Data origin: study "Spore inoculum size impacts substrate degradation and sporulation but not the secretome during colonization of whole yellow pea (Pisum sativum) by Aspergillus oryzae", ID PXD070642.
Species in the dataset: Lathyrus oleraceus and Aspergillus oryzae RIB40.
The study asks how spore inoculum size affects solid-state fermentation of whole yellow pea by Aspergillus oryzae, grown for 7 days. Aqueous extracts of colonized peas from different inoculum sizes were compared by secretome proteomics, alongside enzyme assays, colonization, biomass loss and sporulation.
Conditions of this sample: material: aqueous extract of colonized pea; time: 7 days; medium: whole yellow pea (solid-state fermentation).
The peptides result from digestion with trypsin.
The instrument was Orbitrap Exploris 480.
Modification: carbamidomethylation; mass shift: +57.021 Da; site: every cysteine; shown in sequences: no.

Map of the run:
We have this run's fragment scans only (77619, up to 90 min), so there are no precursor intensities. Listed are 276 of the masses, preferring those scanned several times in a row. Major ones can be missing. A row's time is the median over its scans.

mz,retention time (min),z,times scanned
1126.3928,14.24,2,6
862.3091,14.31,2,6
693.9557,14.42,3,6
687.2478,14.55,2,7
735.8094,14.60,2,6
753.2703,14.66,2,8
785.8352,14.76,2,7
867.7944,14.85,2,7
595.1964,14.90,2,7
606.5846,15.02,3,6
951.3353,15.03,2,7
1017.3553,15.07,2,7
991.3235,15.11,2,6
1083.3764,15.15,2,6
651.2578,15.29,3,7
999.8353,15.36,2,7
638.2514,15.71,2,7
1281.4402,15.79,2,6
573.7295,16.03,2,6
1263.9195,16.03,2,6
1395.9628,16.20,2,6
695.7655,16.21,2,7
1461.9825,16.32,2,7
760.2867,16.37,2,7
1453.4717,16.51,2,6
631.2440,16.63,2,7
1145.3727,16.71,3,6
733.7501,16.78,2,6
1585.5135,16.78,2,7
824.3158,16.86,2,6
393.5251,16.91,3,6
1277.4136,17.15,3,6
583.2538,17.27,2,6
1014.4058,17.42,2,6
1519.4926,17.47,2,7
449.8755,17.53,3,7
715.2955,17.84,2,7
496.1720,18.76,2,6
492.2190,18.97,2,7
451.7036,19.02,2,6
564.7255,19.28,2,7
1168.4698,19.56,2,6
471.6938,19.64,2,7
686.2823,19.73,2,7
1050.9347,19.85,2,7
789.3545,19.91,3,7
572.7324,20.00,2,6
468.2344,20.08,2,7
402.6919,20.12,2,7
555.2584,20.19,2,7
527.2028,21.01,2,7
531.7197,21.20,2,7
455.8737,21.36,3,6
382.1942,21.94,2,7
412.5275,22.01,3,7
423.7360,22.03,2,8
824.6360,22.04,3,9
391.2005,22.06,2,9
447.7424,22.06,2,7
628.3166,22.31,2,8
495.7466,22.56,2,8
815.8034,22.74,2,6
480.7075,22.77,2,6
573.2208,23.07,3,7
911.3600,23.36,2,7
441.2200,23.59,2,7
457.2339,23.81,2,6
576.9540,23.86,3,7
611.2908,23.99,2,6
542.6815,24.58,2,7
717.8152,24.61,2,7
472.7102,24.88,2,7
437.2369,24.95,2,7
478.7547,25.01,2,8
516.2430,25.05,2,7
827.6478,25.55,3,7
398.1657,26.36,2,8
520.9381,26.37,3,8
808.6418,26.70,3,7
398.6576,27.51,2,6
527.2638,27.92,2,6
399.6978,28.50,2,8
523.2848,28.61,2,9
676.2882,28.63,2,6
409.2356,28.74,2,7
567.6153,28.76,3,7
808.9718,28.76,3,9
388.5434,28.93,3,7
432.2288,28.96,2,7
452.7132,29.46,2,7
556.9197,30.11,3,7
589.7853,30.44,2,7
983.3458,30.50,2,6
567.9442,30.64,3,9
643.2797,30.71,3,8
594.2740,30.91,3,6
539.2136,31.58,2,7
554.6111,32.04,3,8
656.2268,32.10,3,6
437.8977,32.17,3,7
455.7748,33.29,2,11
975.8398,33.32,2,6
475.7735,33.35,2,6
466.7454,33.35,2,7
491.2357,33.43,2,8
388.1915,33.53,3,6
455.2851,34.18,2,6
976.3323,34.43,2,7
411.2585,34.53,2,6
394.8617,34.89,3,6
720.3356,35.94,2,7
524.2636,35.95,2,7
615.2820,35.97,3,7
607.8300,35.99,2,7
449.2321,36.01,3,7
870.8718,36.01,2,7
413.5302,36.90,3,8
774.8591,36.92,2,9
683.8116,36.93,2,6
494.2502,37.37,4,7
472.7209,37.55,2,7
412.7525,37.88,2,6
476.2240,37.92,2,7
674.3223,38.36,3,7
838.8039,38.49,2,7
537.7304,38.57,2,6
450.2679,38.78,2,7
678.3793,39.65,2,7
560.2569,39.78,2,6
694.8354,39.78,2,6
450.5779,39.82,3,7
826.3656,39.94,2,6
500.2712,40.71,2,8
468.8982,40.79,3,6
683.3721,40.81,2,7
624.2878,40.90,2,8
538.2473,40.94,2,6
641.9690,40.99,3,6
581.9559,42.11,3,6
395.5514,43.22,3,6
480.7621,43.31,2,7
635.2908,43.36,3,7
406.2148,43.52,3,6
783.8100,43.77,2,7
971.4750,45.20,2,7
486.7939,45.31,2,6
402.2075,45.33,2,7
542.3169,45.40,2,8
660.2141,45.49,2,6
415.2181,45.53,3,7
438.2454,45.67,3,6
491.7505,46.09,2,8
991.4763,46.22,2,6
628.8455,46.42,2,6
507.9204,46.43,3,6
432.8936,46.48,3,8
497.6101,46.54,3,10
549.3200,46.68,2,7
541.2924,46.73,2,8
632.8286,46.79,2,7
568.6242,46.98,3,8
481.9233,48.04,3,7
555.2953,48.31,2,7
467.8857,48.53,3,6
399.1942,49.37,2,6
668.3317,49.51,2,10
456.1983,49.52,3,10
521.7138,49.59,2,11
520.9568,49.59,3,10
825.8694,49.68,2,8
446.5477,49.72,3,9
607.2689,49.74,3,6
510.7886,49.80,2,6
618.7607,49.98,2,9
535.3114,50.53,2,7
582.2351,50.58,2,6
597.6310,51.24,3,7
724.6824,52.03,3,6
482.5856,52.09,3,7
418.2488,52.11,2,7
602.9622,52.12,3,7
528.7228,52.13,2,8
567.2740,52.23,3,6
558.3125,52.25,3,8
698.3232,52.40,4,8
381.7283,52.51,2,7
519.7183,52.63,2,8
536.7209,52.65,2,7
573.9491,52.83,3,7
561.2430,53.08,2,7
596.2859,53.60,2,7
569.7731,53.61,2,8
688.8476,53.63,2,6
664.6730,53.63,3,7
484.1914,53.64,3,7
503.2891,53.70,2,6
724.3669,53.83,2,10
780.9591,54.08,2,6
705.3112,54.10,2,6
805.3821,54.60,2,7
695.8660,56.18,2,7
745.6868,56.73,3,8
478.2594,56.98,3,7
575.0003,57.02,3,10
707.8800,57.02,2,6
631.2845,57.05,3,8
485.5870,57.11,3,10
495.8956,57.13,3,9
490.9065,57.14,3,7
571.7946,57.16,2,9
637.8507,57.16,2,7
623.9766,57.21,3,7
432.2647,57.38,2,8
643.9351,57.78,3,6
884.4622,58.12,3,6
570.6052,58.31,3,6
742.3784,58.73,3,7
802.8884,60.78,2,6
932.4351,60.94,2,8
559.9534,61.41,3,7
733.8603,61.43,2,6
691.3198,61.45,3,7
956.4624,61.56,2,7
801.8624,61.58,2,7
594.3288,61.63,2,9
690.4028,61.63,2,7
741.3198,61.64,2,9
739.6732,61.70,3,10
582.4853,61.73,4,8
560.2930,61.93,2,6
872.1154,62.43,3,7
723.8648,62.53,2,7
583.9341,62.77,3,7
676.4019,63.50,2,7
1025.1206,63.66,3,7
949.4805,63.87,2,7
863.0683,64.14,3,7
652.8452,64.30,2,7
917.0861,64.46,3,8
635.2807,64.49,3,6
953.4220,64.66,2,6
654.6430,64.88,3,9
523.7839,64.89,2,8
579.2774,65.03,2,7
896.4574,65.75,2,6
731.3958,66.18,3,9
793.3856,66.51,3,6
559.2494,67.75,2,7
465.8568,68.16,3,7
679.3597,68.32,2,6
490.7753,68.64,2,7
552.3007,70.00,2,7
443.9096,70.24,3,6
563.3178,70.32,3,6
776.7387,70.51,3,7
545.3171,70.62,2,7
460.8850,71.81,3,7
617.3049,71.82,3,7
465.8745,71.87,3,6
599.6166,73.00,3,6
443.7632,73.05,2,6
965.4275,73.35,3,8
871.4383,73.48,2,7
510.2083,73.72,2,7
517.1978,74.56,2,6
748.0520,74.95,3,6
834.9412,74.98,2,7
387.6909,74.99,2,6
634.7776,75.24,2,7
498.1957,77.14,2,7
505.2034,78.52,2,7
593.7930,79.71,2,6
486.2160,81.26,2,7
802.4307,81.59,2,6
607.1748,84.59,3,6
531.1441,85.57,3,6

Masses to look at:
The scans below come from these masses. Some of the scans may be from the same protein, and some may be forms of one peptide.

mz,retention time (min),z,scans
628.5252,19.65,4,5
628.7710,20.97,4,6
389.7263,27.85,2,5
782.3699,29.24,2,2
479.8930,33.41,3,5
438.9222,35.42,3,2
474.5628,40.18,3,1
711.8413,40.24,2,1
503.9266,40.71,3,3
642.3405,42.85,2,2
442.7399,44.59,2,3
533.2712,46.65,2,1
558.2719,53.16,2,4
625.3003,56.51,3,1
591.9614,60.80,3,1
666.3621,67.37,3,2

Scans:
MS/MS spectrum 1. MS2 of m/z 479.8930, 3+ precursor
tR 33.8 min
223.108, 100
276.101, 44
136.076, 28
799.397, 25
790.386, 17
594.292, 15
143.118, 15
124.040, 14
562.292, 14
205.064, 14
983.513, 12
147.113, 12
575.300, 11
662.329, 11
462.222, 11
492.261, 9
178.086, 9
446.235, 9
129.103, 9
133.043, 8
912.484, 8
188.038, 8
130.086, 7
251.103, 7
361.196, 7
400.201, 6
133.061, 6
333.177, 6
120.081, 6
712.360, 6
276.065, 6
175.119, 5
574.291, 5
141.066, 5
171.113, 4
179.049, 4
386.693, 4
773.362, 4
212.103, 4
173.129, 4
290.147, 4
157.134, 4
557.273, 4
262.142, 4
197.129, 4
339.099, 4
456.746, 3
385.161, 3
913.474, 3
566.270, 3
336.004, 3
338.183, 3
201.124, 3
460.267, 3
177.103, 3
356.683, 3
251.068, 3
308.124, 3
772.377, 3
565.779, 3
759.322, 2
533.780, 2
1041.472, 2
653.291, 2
Labelled peaks: 147.11 = y1 | 262.14 = y2 | 333.18 = y3 | 462.22 = y4 | 575.30 = y5 | 712.36 = y6 | 356.68 = y6^2 | 799.40 = y7 | 400.20 = y7^2 | 912.48 = y8 | 456.75 = y8^2 | 983.51 = y9 | 492.26 = y9^2 | 565.78 = y10^2 | 594.29 = y11^2 | 251.10 = b2 | 308.12 = b3 | 129.10 = y1-18 | 130.09 = y1-17 | 533.78 = y10-64^2 | 557.27 = y10-17^2 | 562.29 = y11-64^2 | 223.11 = a2 | 173.13 = int. IS-28 | 201.12 = int. IS | 205.06 = int. GM[+15.9949] | 276.10 = int. GM[+15.9949]A | 338.18 = int. ISH | 136.08 = imm Y
Peptide call: SYGM[+15.9949]AISHIEADK, 99%
Source protein: glucan endo-1,3-beta-D-glucosidase (AO090003000923, Q2UK76)

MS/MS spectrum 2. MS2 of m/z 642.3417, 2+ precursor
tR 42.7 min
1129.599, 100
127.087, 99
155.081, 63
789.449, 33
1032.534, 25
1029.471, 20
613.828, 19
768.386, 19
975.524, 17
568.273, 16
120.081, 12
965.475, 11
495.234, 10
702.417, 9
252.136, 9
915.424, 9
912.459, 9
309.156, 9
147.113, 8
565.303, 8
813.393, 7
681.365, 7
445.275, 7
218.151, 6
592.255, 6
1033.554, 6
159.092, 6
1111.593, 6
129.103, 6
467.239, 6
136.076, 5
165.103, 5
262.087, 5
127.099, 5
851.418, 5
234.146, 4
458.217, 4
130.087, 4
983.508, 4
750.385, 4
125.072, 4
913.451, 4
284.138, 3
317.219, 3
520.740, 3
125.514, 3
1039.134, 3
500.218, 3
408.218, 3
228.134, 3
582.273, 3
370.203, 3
Labelled peaks: 147.11 = y1 | 218.15 = y2 | 317.22 = y3 | 445.28 = y4 | 702.42 = y7 | 789.45 = y8 | 975.52 = y9 | 1032.53 = y10 | 1129.60 = y11 | 565.30 = y11^2 | 613.83 = y12^2 | 155.08 = b2 | 252.14 = b3 | 309.16 = b4 | 495.23 = b5 | 582.27 = b6 | 129.10 = y1-18 | 130.09 = y1-17 | 1111.59 = y11-18 | 127.09 = a2 | 467.24 = a5 | 228.13 = int. VQ | 159.09 = imm W
Peptide call: GPPGWSGTVQVAK, 99%
Source protein: glucan endo-1,3-beta-D-glucosidase (AO090003000923, Q2UK76)
Likely also present: AAINM[+15.9949]SLGGGYSK/2 at m/z 642.81, with 234.15 = y2 | 568.27 = y6 | 768.39 = y8 | 915.42 = y9 | 1029.47 = y10

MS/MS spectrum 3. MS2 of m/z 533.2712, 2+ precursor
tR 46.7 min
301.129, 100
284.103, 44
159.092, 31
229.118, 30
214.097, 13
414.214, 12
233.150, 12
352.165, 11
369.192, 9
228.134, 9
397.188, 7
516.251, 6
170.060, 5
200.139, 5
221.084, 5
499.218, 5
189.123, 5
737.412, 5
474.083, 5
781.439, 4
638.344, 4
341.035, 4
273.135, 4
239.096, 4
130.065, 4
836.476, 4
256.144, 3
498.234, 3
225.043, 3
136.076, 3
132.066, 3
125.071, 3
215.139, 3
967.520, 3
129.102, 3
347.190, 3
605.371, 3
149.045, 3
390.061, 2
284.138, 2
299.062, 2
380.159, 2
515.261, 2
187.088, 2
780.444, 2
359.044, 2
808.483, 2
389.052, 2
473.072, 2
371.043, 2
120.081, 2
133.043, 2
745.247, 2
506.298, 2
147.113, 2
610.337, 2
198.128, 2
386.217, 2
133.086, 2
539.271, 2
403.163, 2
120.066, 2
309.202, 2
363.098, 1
Labelled peaks: -
Peptide call: no confident match

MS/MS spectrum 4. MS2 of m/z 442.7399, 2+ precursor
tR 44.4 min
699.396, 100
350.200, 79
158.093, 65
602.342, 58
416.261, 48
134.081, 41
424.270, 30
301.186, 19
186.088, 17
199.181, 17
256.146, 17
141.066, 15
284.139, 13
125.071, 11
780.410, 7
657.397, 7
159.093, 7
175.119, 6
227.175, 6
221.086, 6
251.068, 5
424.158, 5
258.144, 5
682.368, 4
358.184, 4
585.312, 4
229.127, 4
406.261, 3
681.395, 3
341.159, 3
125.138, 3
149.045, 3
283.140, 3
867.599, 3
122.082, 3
Labelled peaks: 175.12 = y1 | 416.26 = y4 | 602.34 = y5 | 699.40 = y6 | 350.20 = y6^2 | 186.09 = b2 | 283.14 = b3 | 229.13 = y2-17 | 585.31 = y5-17 | 682.37 = y6-17 | 158.09 = a2 | 256.15 = int. PW-28 | 284.14 = int. PW | 341.16 = int. PWG | 159.09 = imm W
Peptide call: NAPWGLAR, 98%
Source protein: DNA, SC020 (AO090020000517, Q2U428)

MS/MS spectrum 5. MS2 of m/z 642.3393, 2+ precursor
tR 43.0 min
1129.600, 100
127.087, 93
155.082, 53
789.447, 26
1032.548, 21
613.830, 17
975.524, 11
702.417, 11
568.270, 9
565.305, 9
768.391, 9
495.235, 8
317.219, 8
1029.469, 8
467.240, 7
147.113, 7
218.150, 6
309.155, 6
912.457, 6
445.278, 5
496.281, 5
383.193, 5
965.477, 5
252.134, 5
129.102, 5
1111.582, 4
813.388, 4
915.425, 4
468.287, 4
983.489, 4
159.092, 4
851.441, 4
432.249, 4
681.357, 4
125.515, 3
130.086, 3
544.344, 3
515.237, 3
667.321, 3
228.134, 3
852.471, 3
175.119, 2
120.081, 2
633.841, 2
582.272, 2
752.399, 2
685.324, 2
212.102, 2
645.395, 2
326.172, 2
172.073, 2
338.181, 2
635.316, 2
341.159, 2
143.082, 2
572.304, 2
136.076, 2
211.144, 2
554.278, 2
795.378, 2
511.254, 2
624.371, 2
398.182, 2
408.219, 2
The same precursor as scan 2 and at about the same time. Shared peaks include scan 2's y4, y7, y8, y9, y10, y11, y11^2 and y12^2.
Labelled peaks: 147.11 = y1 | 218.15 = y2 | 317.22 = y3 | 445.28 = y4 | 544.34 = y5 | 645.40 = y6 | 702.42 = y7 | 789.45 = y8 | 975.52 = y9 | 1032.55 = y10 | 1129.60 = y11 | 565.31 = y11^2 | 613.83 = y12^2 | 155.08 = b2 | 252.13 = b3 | 309.16 = b4 | 495.24 = b5 | 582.27 = b6 | 129.10 = y1-18 | 130.09 = y1-17 | 1111.58 = y11-18 | 127.09 = a2 | 467.24 = a5 | 228.13 = int. VQ | 341.16 = int. PGW | 159.09 = imm W
Peptide call: GPPGWSGTVQVAK, 99%
Source protein: glucan endo-1,3-beta-D-glucosidase (AO090003000923, Q2UK76)
Likely also present: AAINM[+15.9949]SLGGGYSK/2 at m/z 642.82, with 143.08 = b2 | 511.25 = y5 | 568.27 = y6 | 681.36 = y7 | 768.39 = y8 | 915.43 = y9 | 1029.47 = y10

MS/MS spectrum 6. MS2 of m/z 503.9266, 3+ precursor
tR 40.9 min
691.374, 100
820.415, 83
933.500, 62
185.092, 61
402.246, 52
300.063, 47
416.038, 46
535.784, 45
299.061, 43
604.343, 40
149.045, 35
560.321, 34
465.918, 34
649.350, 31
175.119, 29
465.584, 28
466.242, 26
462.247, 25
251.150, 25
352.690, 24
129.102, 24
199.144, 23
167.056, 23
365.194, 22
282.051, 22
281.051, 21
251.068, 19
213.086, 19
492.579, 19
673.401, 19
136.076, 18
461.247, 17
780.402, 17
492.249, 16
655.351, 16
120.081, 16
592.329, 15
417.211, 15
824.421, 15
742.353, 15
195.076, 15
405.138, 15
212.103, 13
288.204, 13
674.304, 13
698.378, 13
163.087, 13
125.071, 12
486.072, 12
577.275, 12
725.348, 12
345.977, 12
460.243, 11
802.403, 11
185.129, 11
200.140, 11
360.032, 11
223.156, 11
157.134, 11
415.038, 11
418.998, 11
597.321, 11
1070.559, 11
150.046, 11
Labelled peaks: 175.12 = y1 | 288.20 = y2 | 402.25 = y3 | 604.34 = y5 | 691.37 = y6 | 820.42 = y7 | 933.50 = y8 | 1070.56 = y9 | 535.78 = y9^2 | 592.33 = y10^2 | 649.35 = y11^2 | 465.58 = y12^3 | 213.09 = b2 | 577.28 = b5 | 802.40 = y7-18 | 195.08 = b2-18 | 185.09 = a2 | 365.19 = int. NLH | 462.25 = int. PNLH | 465.92 = y12^3 iso1
Peptide call: DPNLHLESTTNLR, 99%
Source protein: glucan endo-1,3-beta-D-glucosidase (AO090003000923, Q2UK76)

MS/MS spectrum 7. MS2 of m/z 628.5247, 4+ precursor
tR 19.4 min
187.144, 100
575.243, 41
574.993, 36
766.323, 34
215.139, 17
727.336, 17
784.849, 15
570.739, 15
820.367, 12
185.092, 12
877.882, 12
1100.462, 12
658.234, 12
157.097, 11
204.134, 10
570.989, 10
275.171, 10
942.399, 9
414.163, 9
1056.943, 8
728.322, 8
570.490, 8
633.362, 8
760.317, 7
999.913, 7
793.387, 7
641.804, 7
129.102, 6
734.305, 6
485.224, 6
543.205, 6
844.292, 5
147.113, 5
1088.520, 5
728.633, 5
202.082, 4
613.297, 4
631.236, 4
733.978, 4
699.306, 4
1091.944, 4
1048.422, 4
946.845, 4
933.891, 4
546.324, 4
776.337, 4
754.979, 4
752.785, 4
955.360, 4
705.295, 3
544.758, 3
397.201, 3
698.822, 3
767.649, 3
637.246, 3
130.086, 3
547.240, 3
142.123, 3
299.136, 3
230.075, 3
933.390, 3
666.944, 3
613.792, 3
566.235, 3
Labelled peaks: 147.11 = y1 | 204.13 = y2 | 275.17 = y3 | 546.32 = y6 | 633.36 = y7 | 793.39 = y8 | 397.20 = y8^2 | 1088.52 = y11 | 544.76 = y11^2 | 613.30 = y12^2 | 641.80 = y13^2 | 698.82 = y14^2 | 727.34 = y15^2 | 485.22 = y15^3 | 784.85 = y16^2 | 820.37 = y17^2 | 547.24 = y17^3 | 877.88 = y18^2 | 942.40 = y19^2 | 999.91 = y20^2 | 666.94 = y20^3 | 1056.94 = y21^2 | 1100.46 = y22^2 | 733.98 = y22^3 | 766.32 = y23^3 | 574.99 = y23^4 | 215.14 = b2 | 129.10 = y1-18 | 130.09 = y1-17 | 776.34 = y16-17^2 | 933.39 = y19-18^2 | 933.89 = y19-17^2 | 1048.42 = y21-17^2 | 1091.94 = y22-17^2 | 187.14 = a2 | 157.10 = int. PS-28 | 185.09 = int. PS | 202.08 = int. SN | 299.14 = int. PSN | 414.16 = int. PSND | 543.21 = int. PSNDE | 658.23 = int. PSNDED | 575.24 = y23^4 iso1
Peptide call: TIPSNDEDADGNGHGTHCSGTIAGK, 99%
Source protein: DNA, SC020 (AO090020000517, Q2U428)

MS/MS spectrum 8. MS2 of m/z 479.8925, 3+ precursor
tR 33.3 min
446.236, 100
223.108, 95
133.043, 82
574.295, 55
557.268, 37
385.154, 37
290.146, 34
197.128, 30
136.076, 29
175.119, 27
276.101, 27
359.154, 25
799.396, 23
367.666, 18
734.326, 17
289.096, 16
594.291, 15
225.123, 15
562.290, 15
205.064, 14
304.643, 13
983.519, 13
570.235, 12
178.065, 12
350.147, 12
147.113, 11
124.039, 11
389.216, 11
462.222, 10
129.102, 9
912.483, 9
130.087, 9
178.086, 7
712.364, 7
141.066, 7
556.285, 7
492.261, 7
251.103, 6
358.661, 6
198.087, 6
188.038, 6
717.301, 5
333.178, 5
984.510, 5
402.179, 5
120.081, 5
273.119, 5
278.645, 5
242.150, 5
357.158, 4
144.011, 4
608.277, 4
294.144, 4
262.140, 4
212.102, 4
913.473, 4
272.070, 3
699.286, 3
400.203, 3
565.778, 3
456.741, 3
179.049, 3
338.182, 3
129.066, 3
The same precursor as scan 1 and at about the same time. The peaks in common include that scan's y7, y7^2, y8, y8^2, y9, y9^2, y10^2 and y11^2.
Labelled peaks: 147.11 = y1 | 262.14 = y2 | 333.18 = y3 | 462.22 = y4 | 712.36 = y6 | 799.40 = y7 | 400.20 = y7^2 | 912.48 = y8 | 456.74 = y8^2 | 983.52 = y9 | 492.26 = y9^2 | 565.78 = y10^2 | 594.29 = y11^2 | 251.10 = b2 | 129.10 = y1-18 | 130.09 = y1-17 | 557.27 = y10-17^2 | 562.29 = y11-64^2 | 223.11 = a2 | 276.10 = int. GM[+15.9949]A | 338.18 = int. ISH | 136.08 = imm Y
Peptide call: SYGM[+15.9949]AISHIEADK, 99%
Source protein: glucan endo-1,3-beta-D-glucosidase (AO090003000923, Q2UK76)

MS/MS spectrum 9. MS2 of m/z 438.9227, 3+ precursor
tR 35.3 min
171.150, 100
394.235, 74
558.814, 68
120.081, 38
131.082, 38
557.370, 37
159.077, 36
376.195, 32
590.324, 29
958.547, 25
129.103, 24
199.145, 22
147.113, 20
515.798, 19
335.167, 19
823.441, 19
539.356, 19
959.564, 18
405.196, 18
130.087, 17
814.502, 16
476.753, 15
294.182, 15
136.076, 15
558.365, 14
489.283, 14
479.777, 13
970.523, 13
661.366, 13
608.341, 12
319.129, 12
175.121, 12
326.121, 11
Labelled peaks: 147.11 = y1 | 294.18 = y2 | 814.50 = y7 | 958.55 = y9 | 479.78 = y9^2 | 558.81 = y11^2 | 608.34 = y12^2 | 199.15 = b2 | 129.10 = y1-18 | 130.09 = y1-17 | 171.15 = a2 | 131.08 = int. SA-28 | 159.08 = int. SA | 120.08 = imm F
Peptide call: VVSAGSPRPGIFK, 99%
Source protein: glucan endo-1,3-beta-D-glucosidase (AO090003000923, Q2UK76)

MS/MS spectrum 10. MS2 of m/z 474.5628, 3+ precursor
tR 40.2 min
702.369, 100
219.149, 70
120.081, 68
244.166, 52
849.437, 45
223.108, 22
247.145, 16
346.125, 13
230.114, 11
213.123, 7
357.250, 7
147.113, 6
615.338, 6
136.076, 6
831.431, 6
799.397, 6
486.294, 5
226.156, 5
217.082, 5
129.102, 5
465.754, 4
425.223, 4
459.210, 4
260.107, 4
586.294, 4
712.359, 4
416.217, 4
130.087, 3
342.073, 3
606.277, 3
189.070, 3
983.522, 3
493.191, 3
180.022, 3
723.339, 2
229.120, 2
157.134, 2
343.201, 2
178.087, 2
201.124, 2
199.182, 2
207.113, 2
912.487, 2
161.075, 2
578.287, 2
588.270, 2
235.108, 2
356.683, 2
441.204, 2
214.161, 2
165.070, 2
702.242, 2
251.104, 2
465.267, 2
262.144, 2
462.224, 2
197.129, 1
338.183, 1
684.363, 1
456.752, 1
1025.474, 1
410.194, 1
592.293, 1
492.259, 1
Relative to scan 8, the neutral mass is about 15.99 Da lighter. The peaks in common include that scan's y1, y2, y4, y6, y7, y8, y9 and y9^2. Moved by the same mass, divided by the ion's charge: scan 8's y11^2 to 586.29.
Labelled peaks: 147.11 = y1 | 262.14 = y2 | 462.22 = y4 | 712.36 = y6 | 356.68 = y6^2 | 799.40 = y7 | 912.49 = y8 | 983.52 = y9 | 492.26 = y9^2 | 586.29 = y11^2 | 251.10 = b2 | 129.10 = y1-18 | 130.09 = y1-17 | 223.11 = a2 | 136.08 = imm Y
Peptide call: SYGMAISHIEADK, 90%
Source protein: glucan endo-1,3-beta-D-glucosidase (AO090003000923, Q2UK76)

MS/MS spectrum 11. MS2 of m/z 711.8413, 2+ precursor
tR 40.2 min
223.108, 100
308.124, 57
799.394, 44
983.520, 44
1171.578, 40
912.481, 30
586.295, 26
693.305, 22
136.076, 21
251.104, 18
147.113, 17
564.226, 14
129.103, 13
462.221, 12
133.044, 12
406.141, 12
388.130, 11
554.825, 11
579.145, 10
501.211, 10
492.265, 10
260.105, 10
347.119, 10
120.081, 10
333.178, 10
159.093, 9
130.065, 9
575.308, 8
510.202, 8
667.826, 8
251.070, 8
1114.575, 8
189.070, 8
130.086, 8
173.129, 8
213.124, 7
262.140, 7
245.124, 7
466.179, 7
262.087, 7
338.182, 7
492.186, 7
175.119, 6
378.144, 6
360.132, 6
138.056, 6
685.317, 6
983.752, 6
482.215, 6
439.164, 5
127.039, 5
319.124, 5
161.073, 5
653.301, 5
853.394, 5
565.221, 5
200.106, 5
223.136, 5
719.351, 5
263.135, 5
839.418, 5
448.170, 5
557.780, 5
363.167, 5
Labelled peaks: 147.11 = y1 | 262.14 = y2 | 333.18 = y3 | 462.22 = y4 | 575.31 = y5 | 799.39 = y7 | 912.48 = y8 | 983.52 = y9 | 492.27 = y9^2 | 557.78 = y10^2 | 1171.58 = y11 | 586.30 = y11^2 | 667.83 = y12^2 | 251.10 = b2 | 308.12 = b3 | 439.16 = b4 | 510.20 = b5 | 129.10 = y1-18 | 130.09 = y1-17 | 223.11 = a2 | 161.07 = int. GM-28 | 189.07 = int. GM | 260.11 = int. GMA | 338.18 = int. ISH | 136.08 = imm Y
Peptide call: SYGMAISHIEADK as its M+1 isotope, 99%
Source protein: glucan endo-1,3-beta-D-glucosidase (AO090003000923, Q2UK76)

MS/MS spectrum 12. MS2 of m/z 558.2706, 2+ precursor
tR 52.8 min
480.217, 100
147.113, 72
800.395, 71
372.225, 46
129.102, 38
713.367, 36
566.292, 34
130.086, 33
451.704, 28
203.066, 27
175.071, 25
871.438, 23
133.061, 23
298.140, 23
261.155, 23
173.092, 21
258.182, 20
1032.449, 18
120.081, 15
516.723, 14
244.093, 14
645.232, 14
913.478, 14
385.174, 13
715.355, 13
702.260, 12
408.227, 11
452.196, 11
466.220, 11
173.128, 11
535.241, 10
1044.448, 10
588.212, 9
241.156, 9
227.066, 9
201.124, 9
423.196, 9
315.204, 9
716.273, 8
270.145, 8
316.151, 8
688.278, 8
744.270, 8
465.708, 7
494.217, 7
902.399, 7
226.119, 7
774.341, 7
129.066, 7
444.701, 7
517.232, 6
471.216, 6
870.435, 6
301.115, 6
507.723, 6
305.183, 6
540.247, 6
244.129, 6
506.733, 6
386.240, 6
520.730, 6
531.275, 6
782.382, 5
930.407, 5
Labelled peaks: 147.11 = y1 | 261.16 = y2 | 408.23 = y3 | 566.29 = y5 | 713.37 = y6 | 800.40 = y7 | 913.48 = y8 | 203.07 = b2 | 316.15 = b3 | 129.10 = y1-18 | 130.09 = y1-17 | 244.13 = y2-17 | 782.38 = y7-18 | 298.14 = b3-18 | 385.17 = b4-18 | 175.07 = a2 | 120.08 = imm F
Peptide call: DSLSFGTFNK, 99%
Source protein: DNA, SC020 (AO090020000517, Q2U428)

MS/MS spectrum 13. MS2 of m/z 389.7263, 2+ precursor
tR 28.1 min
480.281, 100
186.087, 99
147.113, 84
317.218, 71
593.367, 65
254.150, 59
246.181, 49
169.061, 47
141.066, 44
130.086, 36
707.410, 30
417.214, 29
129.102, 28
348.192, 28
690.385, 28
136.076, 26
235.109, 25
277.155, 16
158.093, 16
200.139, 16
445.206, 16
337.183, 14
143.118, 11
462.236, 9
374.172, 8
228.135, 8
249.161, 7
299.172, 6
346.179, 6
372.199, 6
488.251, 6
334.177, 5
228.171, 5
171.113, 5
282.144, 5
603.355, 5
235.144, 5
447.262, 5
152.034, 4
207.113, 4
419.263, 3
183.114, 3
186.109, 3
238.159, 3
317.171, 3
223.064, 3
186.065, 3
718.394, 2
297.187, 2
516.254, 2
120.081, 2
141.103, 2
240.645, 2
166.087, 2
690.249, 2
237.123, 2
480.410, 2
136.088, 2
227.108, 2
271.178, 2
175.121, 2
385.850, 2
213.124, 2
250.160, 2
Labelled peaks: 147.11 = y1 | 246.18 = y2 | 317.22 = y3 | 480.28 = y4 | 240.65 = y4^2 | 593.37 = y5 | 297.19 = y5^2 | 707.41 = y6 | 186.09 = b2 | 299.17 = b3 | 462.24 = b4 | 129.10 = y1-18 | 130.09 = y1-17 | 228.17 = y2-18 | 690.39 = y6-17 | 169.06 = b2-17 | 282.14 = b3-17 | 445.21 = b4-17 | 158.09 = a2 | 271.18 = a3 | 143.12 = int. AV-28 | 171.11 = int. AV | 200.14 = int. NI-28 | 207.11 = int. YA-28 | 228.14 = int. NI | 235.11 = int. YA | 249.16 = int. IY-28 | 277.16 = int. IY | 334.18 = int. YAV | 348.19 = int. IYA | 447.26 = int. IYAV | 136.08 = imm Y
Peptide call: ANIYAVK, 99%
Source protein: DNA, SC020 (AO090020000517, Q2U428)

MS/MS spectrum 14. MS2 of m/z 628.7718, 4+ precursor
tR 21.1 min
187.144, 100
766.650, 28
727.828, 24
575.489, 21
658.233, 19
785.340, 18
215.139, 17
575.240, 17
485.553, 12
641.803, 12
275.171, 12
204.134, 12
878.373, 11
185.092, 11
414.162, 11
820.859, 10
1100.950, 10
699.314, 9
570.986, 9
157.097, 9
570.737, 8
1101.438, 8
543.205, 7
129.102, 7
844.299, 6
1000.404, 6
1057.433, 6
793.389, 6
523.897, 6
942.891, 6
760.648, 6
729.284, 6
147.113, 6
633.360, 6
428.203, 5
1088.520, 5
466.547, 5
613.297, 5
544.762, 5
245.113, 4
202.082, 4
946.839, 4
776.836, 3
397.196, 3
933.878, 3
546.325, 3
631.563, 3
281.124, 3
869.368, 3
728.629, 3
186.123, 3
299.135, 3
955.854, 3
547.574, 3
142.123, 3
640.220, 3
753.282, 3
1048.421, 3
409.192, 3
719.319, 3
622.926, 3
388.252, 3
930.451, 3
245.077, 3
Compared with scan 7, this peptide measures about 0.99 Da heavier. The peaks in common include that scan's y6, y7, y8, y8^2, y11, y11^2, y12^2 and y13^2. Shifted by that mass, divided by the ion's charge: that scan's y14^2 to 699.31, y15^2 to 727.83, y15^3 to 485.55, y16^2 to 785.34, y17^2 to 820.86.
Labelled peaks: 147.11 = y1 | 204.13 = y2 | 275.17 = y3 | 388.25 = y4 | 546.33 = y6 | 633.36 = y7 | 793.39 = y8 | 397.20 = y8^2 | 930.45 = y9 | 1088.52 = y11 | 544.76 = y11^2 | 613.30 = y12^2 | 409.19 = y12^3 | 641.80 = y13^2 | 428.20 = y13^3 | 699.31 = y14^2 | 466.55 = y14^3 | 727.83 = y15^2 | 485.55 = y15^3 | 785.34 = y16^2 | 523.90 = y16^3 | 820.86 = y17^2 | 547.57 = y17^3 | 878.37 = y18^2 | 942.89 = y19^2 | 1000.40 = y20^2 | 1057.43 = y21^2 | 1100.95 = y22^2 | 766.65 = y23^3 | 575.24 = y23^4 | 215.14 = b2 | 129.10 = y1-18 | 186.12 = y2-18 | 719.32 = y15-17^2 | 776.84 = y16-17^2 | 869.37 = y18-18^2 | 933.88 = y19-18^2 | 1048.42 = y21-18^2 | 187.14 = a2 | 157.10 = int. PS-28 | 185.09 = int. PS | 202.08 = int. SN | 245.08 = int. DE | 281.12 = int. PSN-18 | 299.14 = int. PSN | 414.16 = int. PSND | 543.21 = int. PSNDE | 658.23 = int. PSNDED | 575.49 = y23^4 iso1
Peptide call: TIPSNDEDADGN[+0.9840]GHGTHCSGTIAGK, 98%
Source protein: DNA, SC020 (AO090020000517, Q2U428)

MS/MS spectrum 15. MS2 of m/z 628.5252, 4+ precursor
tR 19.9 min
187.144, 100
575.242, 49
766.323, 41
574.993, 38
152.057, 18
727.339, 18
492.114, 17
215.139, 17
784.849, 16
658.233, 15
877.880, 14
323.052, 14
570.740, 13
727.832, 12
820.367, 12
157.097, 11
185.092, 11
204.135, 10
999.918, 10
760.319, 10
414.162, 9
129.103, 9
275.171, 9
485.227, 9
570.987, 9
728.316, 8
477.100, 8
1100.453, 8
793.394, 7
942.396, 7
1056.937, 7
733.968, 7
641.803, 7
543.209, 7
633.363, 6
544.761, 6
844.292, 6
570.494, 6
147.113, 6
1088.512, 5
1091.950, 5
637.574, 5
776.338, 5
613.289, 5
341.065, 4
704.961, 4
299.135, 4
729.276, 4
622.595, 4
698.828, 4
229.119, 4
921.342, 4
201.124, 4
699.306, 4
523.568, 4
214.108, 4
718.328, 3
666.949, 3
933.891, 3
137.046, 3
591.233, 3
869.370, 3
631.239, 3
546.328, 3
The same precursor as scan 7 and at about the same time. Recurring here: scan 7's y19^2, y20^2, y20^3, y21^2, y22^2, y22^3, y23^3 and y23^4.
Labelled peaks: 147.11 = y1 | 204.14 = y2 | 275.17 = y3 | 546.33 = y6 | 633.36 = y7 | 793.39 = y8 | 1088.51 = y11 | 544.76 = y11^2 | 613.29 = y12^2 | 641.80 = y13^2 | 698.83 = y14^2 | 727.34 = y15^2 | 485.23 = y15^3 | 784.85 = y16^2 | 523.57 = y16^3 | 820.37 = y17^2 | 877.88 = y18^2 | 942.40 = y19^2 | 999.92 = y20^2 | 666.95 = y20^3 | 1056.94 = y21^2 | 704.96 = y21^3 | 1100.45 = y22^2 | 733.97 = y22^3 | 766.32 = y23^3 | 574.99 = y23^4 | 215.14 = b2 | 129.10 = y1-18 | 718.33 = y15-18^2 | 776.34 = y16-17^2 | 869.37 = y18-17^2 | 933.89 = y19-17^2 | 1091.95 = y22-17^2 | 187.14 = a2 | 157.10 = int. PS-28 | 185.09 = int. PS | 299.14 = int. PSN | 414.16 = int. PSND | 543.21 = int. PSNDE | 658.23 = int. PSNDED | 575.24 = y23^4 iso1
Peptide call: TIPSNDEDADGNGHGTHCSGTIAGK, 99%
Source protein: DNA, SC020 (AO090020000517, Q2U428)

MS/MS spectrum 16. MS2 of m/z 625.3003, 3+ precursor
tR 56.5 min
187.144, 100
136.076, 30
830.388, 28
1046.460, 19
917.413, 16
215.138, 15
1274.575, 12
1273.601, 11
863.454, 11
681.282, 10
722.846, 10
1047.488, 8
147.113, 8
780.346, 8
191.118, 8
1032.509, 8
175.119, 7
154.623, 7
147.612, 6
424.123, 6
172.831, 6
Labelled peaks: 175.12 = y1 | 681.28 = y5 | 780.35 = y6 | 917.41 = y7 | 1046.46 = y8 | 1273.60 = y10 | 830.39 = y14^2 | 215.14 = b2 | 187.14 = a2
Peptide call: TIDTGINIEHVDFEDR, 90%
Source protein: DNA, SC020 (AO090020000517, Q2U428)

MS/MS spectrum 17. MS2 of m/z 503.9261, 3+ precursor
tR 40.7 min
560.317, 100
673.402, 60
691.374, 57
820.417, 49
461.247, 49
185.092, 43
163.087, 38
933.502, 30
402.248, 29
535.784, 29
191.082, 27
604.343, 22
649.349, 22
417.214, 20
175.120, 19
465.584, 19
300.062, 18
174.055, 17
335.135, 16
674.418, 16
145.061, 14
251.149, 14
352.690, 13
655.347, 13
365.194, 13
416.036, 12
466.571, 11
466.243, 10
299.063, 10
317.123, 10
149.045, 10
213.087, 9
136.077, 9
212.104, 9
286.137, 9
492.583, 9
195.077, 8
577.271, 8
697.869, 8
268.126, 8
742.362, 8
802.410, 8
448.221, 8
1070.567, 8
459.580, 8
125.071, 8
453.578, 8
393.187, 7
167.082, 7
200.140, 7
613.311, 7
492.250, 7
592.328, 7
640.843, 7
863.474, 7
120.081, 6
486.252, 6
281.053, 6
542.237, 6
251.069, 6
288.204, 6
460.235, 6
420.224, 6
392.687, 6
Same precursor as scan 6 and at about the same time. Recurring here: scan 6's y6, y7, y8, y9, y9^2, y10^2, y11^2 and y12^3.
Labelled peaks: 175.12 = y1 | 288.20 = y2 | 402.25 = y3 | 604.34 = y5 | 691.37 = y6 | 820.42 = y7 | 933.50 = y8 | 1070.57 = y9 | 535.78 = y9^2 | 592.33 = y10^2 | 649.35 = y11^2 | 697.87 = y12^2 | 465.58 = y12^3 | 213.09 = b2 | 577.27 = b5 | 802.41 = y7-18 | 640.84 = y11-17^2 | 195.08 = b2-18 | 185.09 = a2 | 365.19 = int. NLH
Peptide call: DPNLHLESTTNLR, 99%
Source protein: glucan endo-1,3-beta-D-glucosidase (AO090003000923, Q2UK76)

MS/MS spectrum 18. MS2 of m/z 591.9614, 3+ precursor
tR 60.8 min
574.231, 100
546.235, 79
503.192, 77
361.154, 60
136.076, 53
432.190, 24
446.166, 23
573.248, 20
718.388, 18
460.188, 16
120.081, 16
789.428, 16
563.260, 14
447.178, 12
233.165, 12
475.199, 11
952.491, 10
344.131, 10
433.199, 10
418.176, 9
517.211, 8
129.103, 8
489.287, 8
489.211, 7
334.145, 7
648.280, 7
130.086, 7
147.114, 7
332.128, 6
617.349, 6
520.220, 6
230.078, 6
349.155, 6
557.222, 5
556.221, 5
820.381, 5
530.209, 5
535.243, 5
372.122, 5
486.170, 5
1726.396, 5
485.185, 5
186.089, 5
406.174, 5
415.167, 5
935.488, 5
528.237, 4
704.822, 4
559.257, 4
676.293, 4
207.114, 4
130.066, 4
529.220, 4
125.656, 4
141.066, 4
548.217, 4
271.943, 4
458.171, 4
Labelled peaks: 147.11 = y1 | 489.29 = y4 | 617.35 = y5 | 718.39 = y6 | 789.43 = y7 | 952.49 = y8 | 820.38 = b8 | 129.10 = y1-18 | 130.09 = y1-17 | 559.26 = b5-18 | 233.17 = a2 | 120.08 = imm F | 136.08 = imm Y
Peptide call: LFDNSSGVYATQGWVK as its M+2 isotope, 90%
Source protein: glucan endo-1,3-beta-D-glucosidase (AO090003000923, Q2UK76)

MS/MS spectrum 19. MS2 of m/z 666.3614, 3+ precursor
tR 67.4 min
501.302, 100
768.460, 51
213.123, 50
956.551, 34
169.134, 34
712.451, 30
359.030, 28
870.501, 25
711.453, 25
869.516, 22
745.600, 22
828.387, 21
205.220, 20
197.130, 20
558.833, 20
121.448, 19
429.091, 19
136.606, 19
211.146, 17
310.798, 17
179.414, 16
Labelled peaks: 501.30 = y5 | 711.45 = y7 | 768.46 = y8 | 869.52 = y9 | 956.55 = y10 | 828.39 = b8-17 | 169.13 = int. PV-28 | 197.13 = int. PV | 211.15 = int. LP
Peptide call: ANGQDVFLPVSTGPIPGTVK, 90%
Source protein: glucan endo-1,3-beta-D-glucosidase (AO090003000923, Q2UK76)

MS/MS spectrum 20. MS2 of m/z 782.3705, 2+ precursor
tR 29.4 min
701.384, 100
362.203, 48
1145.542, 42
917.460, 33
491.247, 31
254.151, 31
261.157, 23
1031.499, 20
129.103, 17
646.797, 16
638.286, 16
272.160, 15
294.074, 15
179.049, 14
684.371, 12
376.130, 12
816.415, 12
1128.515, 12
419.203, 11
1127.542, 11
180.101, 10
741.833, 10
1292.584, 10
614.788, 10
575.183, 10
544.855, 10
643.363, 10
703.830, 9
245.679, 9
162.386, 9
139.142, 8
Labelled peaks: 261.16 = y2 | 362.20 = y3 | 491.25 = y4 | 701.38 = y6 | 816.42 = y7 | 917.46 = y8 | 1031.50 = y9 | 1145.54 = y10 | 1292.58 = y11 | 646.80 = y11^2 | 272.16 = b3 | 419.20 = b4 | 129.10 = y1-18 | 1127.54 = y10-18 | 1128.52 = y10-17 | 638.29 = y11-17^2 | 254.15 = b3-18 | 376.13 = int. M[+15.9949]NN
Peptide call: ASIM[+15.9949]NNTDPIETNK, 99%
Source protein: glucan endo-1,3-beta-D-glucosidase (AO090003000923, Q2UK76)

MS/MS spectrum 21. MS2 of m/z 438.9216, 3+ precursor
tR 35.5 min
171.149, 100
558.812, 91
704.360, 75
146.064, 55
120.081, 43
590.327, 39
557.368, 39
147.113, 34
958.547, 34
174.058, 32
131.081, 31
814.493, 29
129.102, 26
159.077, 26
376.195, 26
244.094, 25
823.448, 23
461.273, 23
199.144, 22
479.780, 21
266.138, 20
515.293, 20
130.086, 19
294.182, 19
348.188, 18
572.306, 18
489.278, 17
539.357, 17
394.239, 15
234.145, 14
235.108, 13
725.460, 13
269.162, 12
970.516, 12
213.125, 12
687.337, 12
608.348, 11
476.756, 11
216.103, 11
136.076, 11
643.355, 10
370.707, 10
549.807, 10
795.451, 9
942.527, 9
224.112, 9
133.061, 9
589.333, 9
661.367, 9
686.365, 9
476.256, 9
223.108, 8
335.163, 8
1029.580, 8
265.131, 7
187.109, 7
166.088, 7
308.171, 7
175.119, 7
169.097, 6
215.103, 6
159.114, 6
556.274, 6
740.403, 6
Same precursor as scan 9 and at about the same time. The peaks in common include that scan's b2, y1, y2, y7, y9, y9^2, y11^2 and y12^2.
Labelled peaks: 147.11 = y1 | 294.18 = y2 | 814.49 = y7 | 958.55 = y9 | 479.78 = y9^2 | 1029.58 = y10 | 515.29 = y10^2 | 558.81 = y11^2 | 608.35 = y12^2 | 199.14 = b2 | 129.10 = y1-18 | 130.09 = y1-17 | 549.81 = y11-18^2 | 171.15 = a2 | 120.08 = imm F
Peptide call: VVSAGSPRPGIFK, 99%
Source protein: glucan endo-1,3-beta-D-glucosidase (AO090003000923, Q2UK76)

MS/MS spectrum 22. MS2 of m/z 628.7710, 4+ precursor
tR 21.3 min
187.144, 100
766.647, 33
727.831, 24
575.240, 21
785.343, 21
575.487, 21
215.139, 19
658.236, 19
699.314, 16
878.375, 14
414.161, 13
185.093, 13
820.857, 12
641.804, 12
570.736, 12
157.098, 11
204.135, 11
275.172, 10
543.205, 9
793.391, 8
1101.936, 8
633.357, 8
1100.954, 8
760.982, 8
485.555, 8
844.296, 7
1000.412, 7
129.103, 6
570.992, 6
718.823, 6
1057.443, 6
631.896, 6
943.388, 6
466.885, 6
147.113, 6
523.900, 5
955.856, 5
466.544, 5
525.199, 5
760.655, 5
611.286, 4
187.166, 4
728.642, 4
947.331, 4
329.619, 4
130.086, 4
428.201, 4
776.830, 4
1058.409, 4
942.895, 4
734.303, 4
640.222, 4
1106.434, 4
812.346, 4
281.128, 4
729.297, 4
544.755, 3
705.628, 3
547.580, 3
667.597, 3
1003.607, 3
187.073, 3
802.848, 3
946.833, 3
The same precursor as scan 14 and at about the same time. Recurring here: scan 14's y17^3, y18^2, y19^2, y20^2, y21^2, y22^2, y23^3 and y23^4.
Labelled peaks: 147.11 = y1 | 204.14 = y2 | 275.17 = y3 | 633.36 = y7 | 793.39 = y8 | 544.76 = y11^2 | 641.80 = y13^2 | 428.20 = y13^3 | 699.31 = y14^2 | 466.54 = y14^3 | 727.83 = y15^2 | 485.56 = y15^3 | 785.34 = y16^2 | 523.90 = y16^3 | 820.86 = y17^2 | 547.58 = y17^3 | 878.38 = y18^2 | 942.90 = y19^2 | 1000.41 = y20^2 | 1057.44 = y21^2 | 1100.95 = y22^2 | 734.30 = y22^3 | 766.65 = y23^3 | 575.24 = y23^4 | 215.14 = b2 | 943.39 = b9 | 1058.41 = b10 | 129.10 = y1-18 | 130.09 = y1-17 | 718.82 = y15-18^2 | 776.83 = y16-17^2 | 812.35 = y17-17^2 | 187.14 = a2 | 157.10 = int. PS-28 | 185.09 = int. PS | 187.07 = int. DA | 414.16 = int. PSND | 543.21 = int. PSNDE | 658.24 = int. PSNDED | 575.49 = y23^4 iso1
Peptide call: TIPSNDEDADGN[+0.9840]GHGTHCSGTIAGK, 98%
Source protein: DNA, SC020 (AO090020000517, Q2U428)

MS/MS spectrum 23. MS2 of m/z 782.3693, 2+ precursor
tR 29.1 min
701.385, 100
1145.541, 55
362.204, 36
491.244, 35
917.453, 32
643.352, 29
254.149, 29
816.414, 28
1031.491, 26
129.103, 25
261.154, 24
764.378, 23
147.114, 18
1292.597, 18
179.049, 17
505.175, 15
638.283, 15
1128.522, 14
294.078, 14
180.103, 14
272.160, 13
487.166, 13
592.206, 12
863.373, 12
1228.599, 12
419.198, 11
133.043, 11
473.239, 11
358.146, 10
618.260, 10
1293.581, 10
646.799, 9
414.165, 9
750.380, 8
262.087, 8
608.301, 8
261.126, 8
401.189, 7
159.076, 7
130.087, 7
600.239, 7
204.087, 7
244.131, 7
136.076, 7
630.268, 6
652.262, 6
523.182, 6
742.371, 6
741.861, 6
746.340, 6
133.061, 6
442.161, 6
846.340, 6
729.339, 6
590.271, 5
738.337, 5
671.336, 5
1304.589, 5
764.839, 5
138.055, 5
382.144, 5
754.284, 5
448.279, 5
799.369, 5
The same precursor as scan 20 and at about the same time. Recurring here: that scan's y4, y6, y7, y8, y9, y10, y11 and y11^2.
Labelled peaks: 147.11 = y1 | 261.15 = y2 | 362.20 = y3 | 491.24 = y4 | 701.39 = y6 | 816.41 = y7 | 917.45 = y8 | 1031.49 = y9 | 1145.54 = y10 | 1292.60 = y11 | 646.80 = y11^2 | 159.08 = b2 | 272.16 = b3 | 419.20 = b4 | 863.37 = b8 | 129.10 = y1-18 | 130.09 = y1-17 | 244.13 = y2-17 | 473.24 = y4-18 | 799.37 = y7-17 | 1128.52 = y10-17 | 638.28 = y11-17^2 | 738.34 = y13-17^2 | 254.15 = b3-18 | 401.19 = b4-18 | 846.34 = b8-17 | 261.13 = int. IM[+15.9949] | 262.09 = int. M[+15.9949]N
Peptide call: ASIM[+15.9949]NNTDPIETNK, 99%
Source protein: glucan endo-1,3-beta-D-glucosidase (AO090003000923, Q2UK76)

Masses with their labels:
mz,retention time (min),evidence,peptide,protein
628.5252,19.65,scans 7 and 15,TIPSNDEDADGNGHGTHCSGTIAGK,"DNA, SC020 (Q2U428)"
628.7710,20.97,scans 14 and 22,TIPSNDEDADGN[+0.9840]GHGTHCSGTIAGK,"DNA, SC020 (Q2U428)"
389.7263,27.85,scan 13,ANIYAVK,"DNA, SC020 (Q2U428)"
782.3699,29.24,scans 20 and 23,ASIM[+15.9949]NNTDPIETNK,"glucan endo-1,3-beta-D-glucosidase (Q2UK76)"
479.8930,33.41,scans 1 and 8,SYGM[+15.9949]AISHIEADK,"glucan endo-1,3-beta-D-glucosidase (Q2UK76)"
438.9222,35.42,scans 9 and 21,VVSAGSPRPGIFK,"glucan endo-1,3-beta-D-glucosidase (Q2UK76)"
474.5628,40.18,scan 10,SYGMAISHIEADK,"glucan endo-1,3-beta-D-glucosidase (Q2UK76)"
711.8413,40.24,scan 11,SYGMAISHIEADK as its M+1 isotope,"glucan endo-1,3-beta-D-glucosidase (Q2UK76)"
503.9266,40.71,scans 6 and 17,DPNLHLESTTNLR,"glucan endo-1,3-beta-D-glucosidase (Q2UK76)"
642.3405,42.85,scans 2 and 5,GPPGWSGTVQVAK,"glucan endo-1,3-beta-D-glucosidase (Q2UK76)"
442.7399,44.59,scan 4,NAPWGLAR,"DNA, SC020 (Q2U428)"
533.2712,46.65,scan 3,unknown,-
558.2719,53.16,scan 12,DSLSFGTFNK,"DNA, SC020 (Q2U428)"
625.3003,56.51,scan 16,TIDTGINIEHVDFEDR,"DNA, SC020 (Q2U428)"
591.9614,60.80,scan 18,LFDNSSGVYATQGWVK as its M+2 isotope,"glucan endo-1,3-beta-D-glucosidase (Q2UK76)"
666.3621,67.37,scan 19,ANGQDVFLPVSTGPIPGTVK,"glucan endo-1,3-beta-D-glucosidase (Q2UK76)"

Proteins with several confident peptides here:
- Scans 1, 2, 5, 6, 8, 9, 10, 11, 17, 18, 19, 20, 21 and 23: 7 peptides of glucan endo-1,3-beta-D-glucosidase (AO090003000923, Q2UK76). These scans cover residues 5-24, 34-47, 79-91, 186-198, 220-245 and 255-270 of its 736 residues.
- Scans 4, 7, 12, 13, 14, 15, 16 and 22: 5 peptides of DNA, SC020 (AO090020000517, Q2U428). These scans cover residues 143-150, 155-164, 179-194, 200-224 and 232-238 of its 495 residues.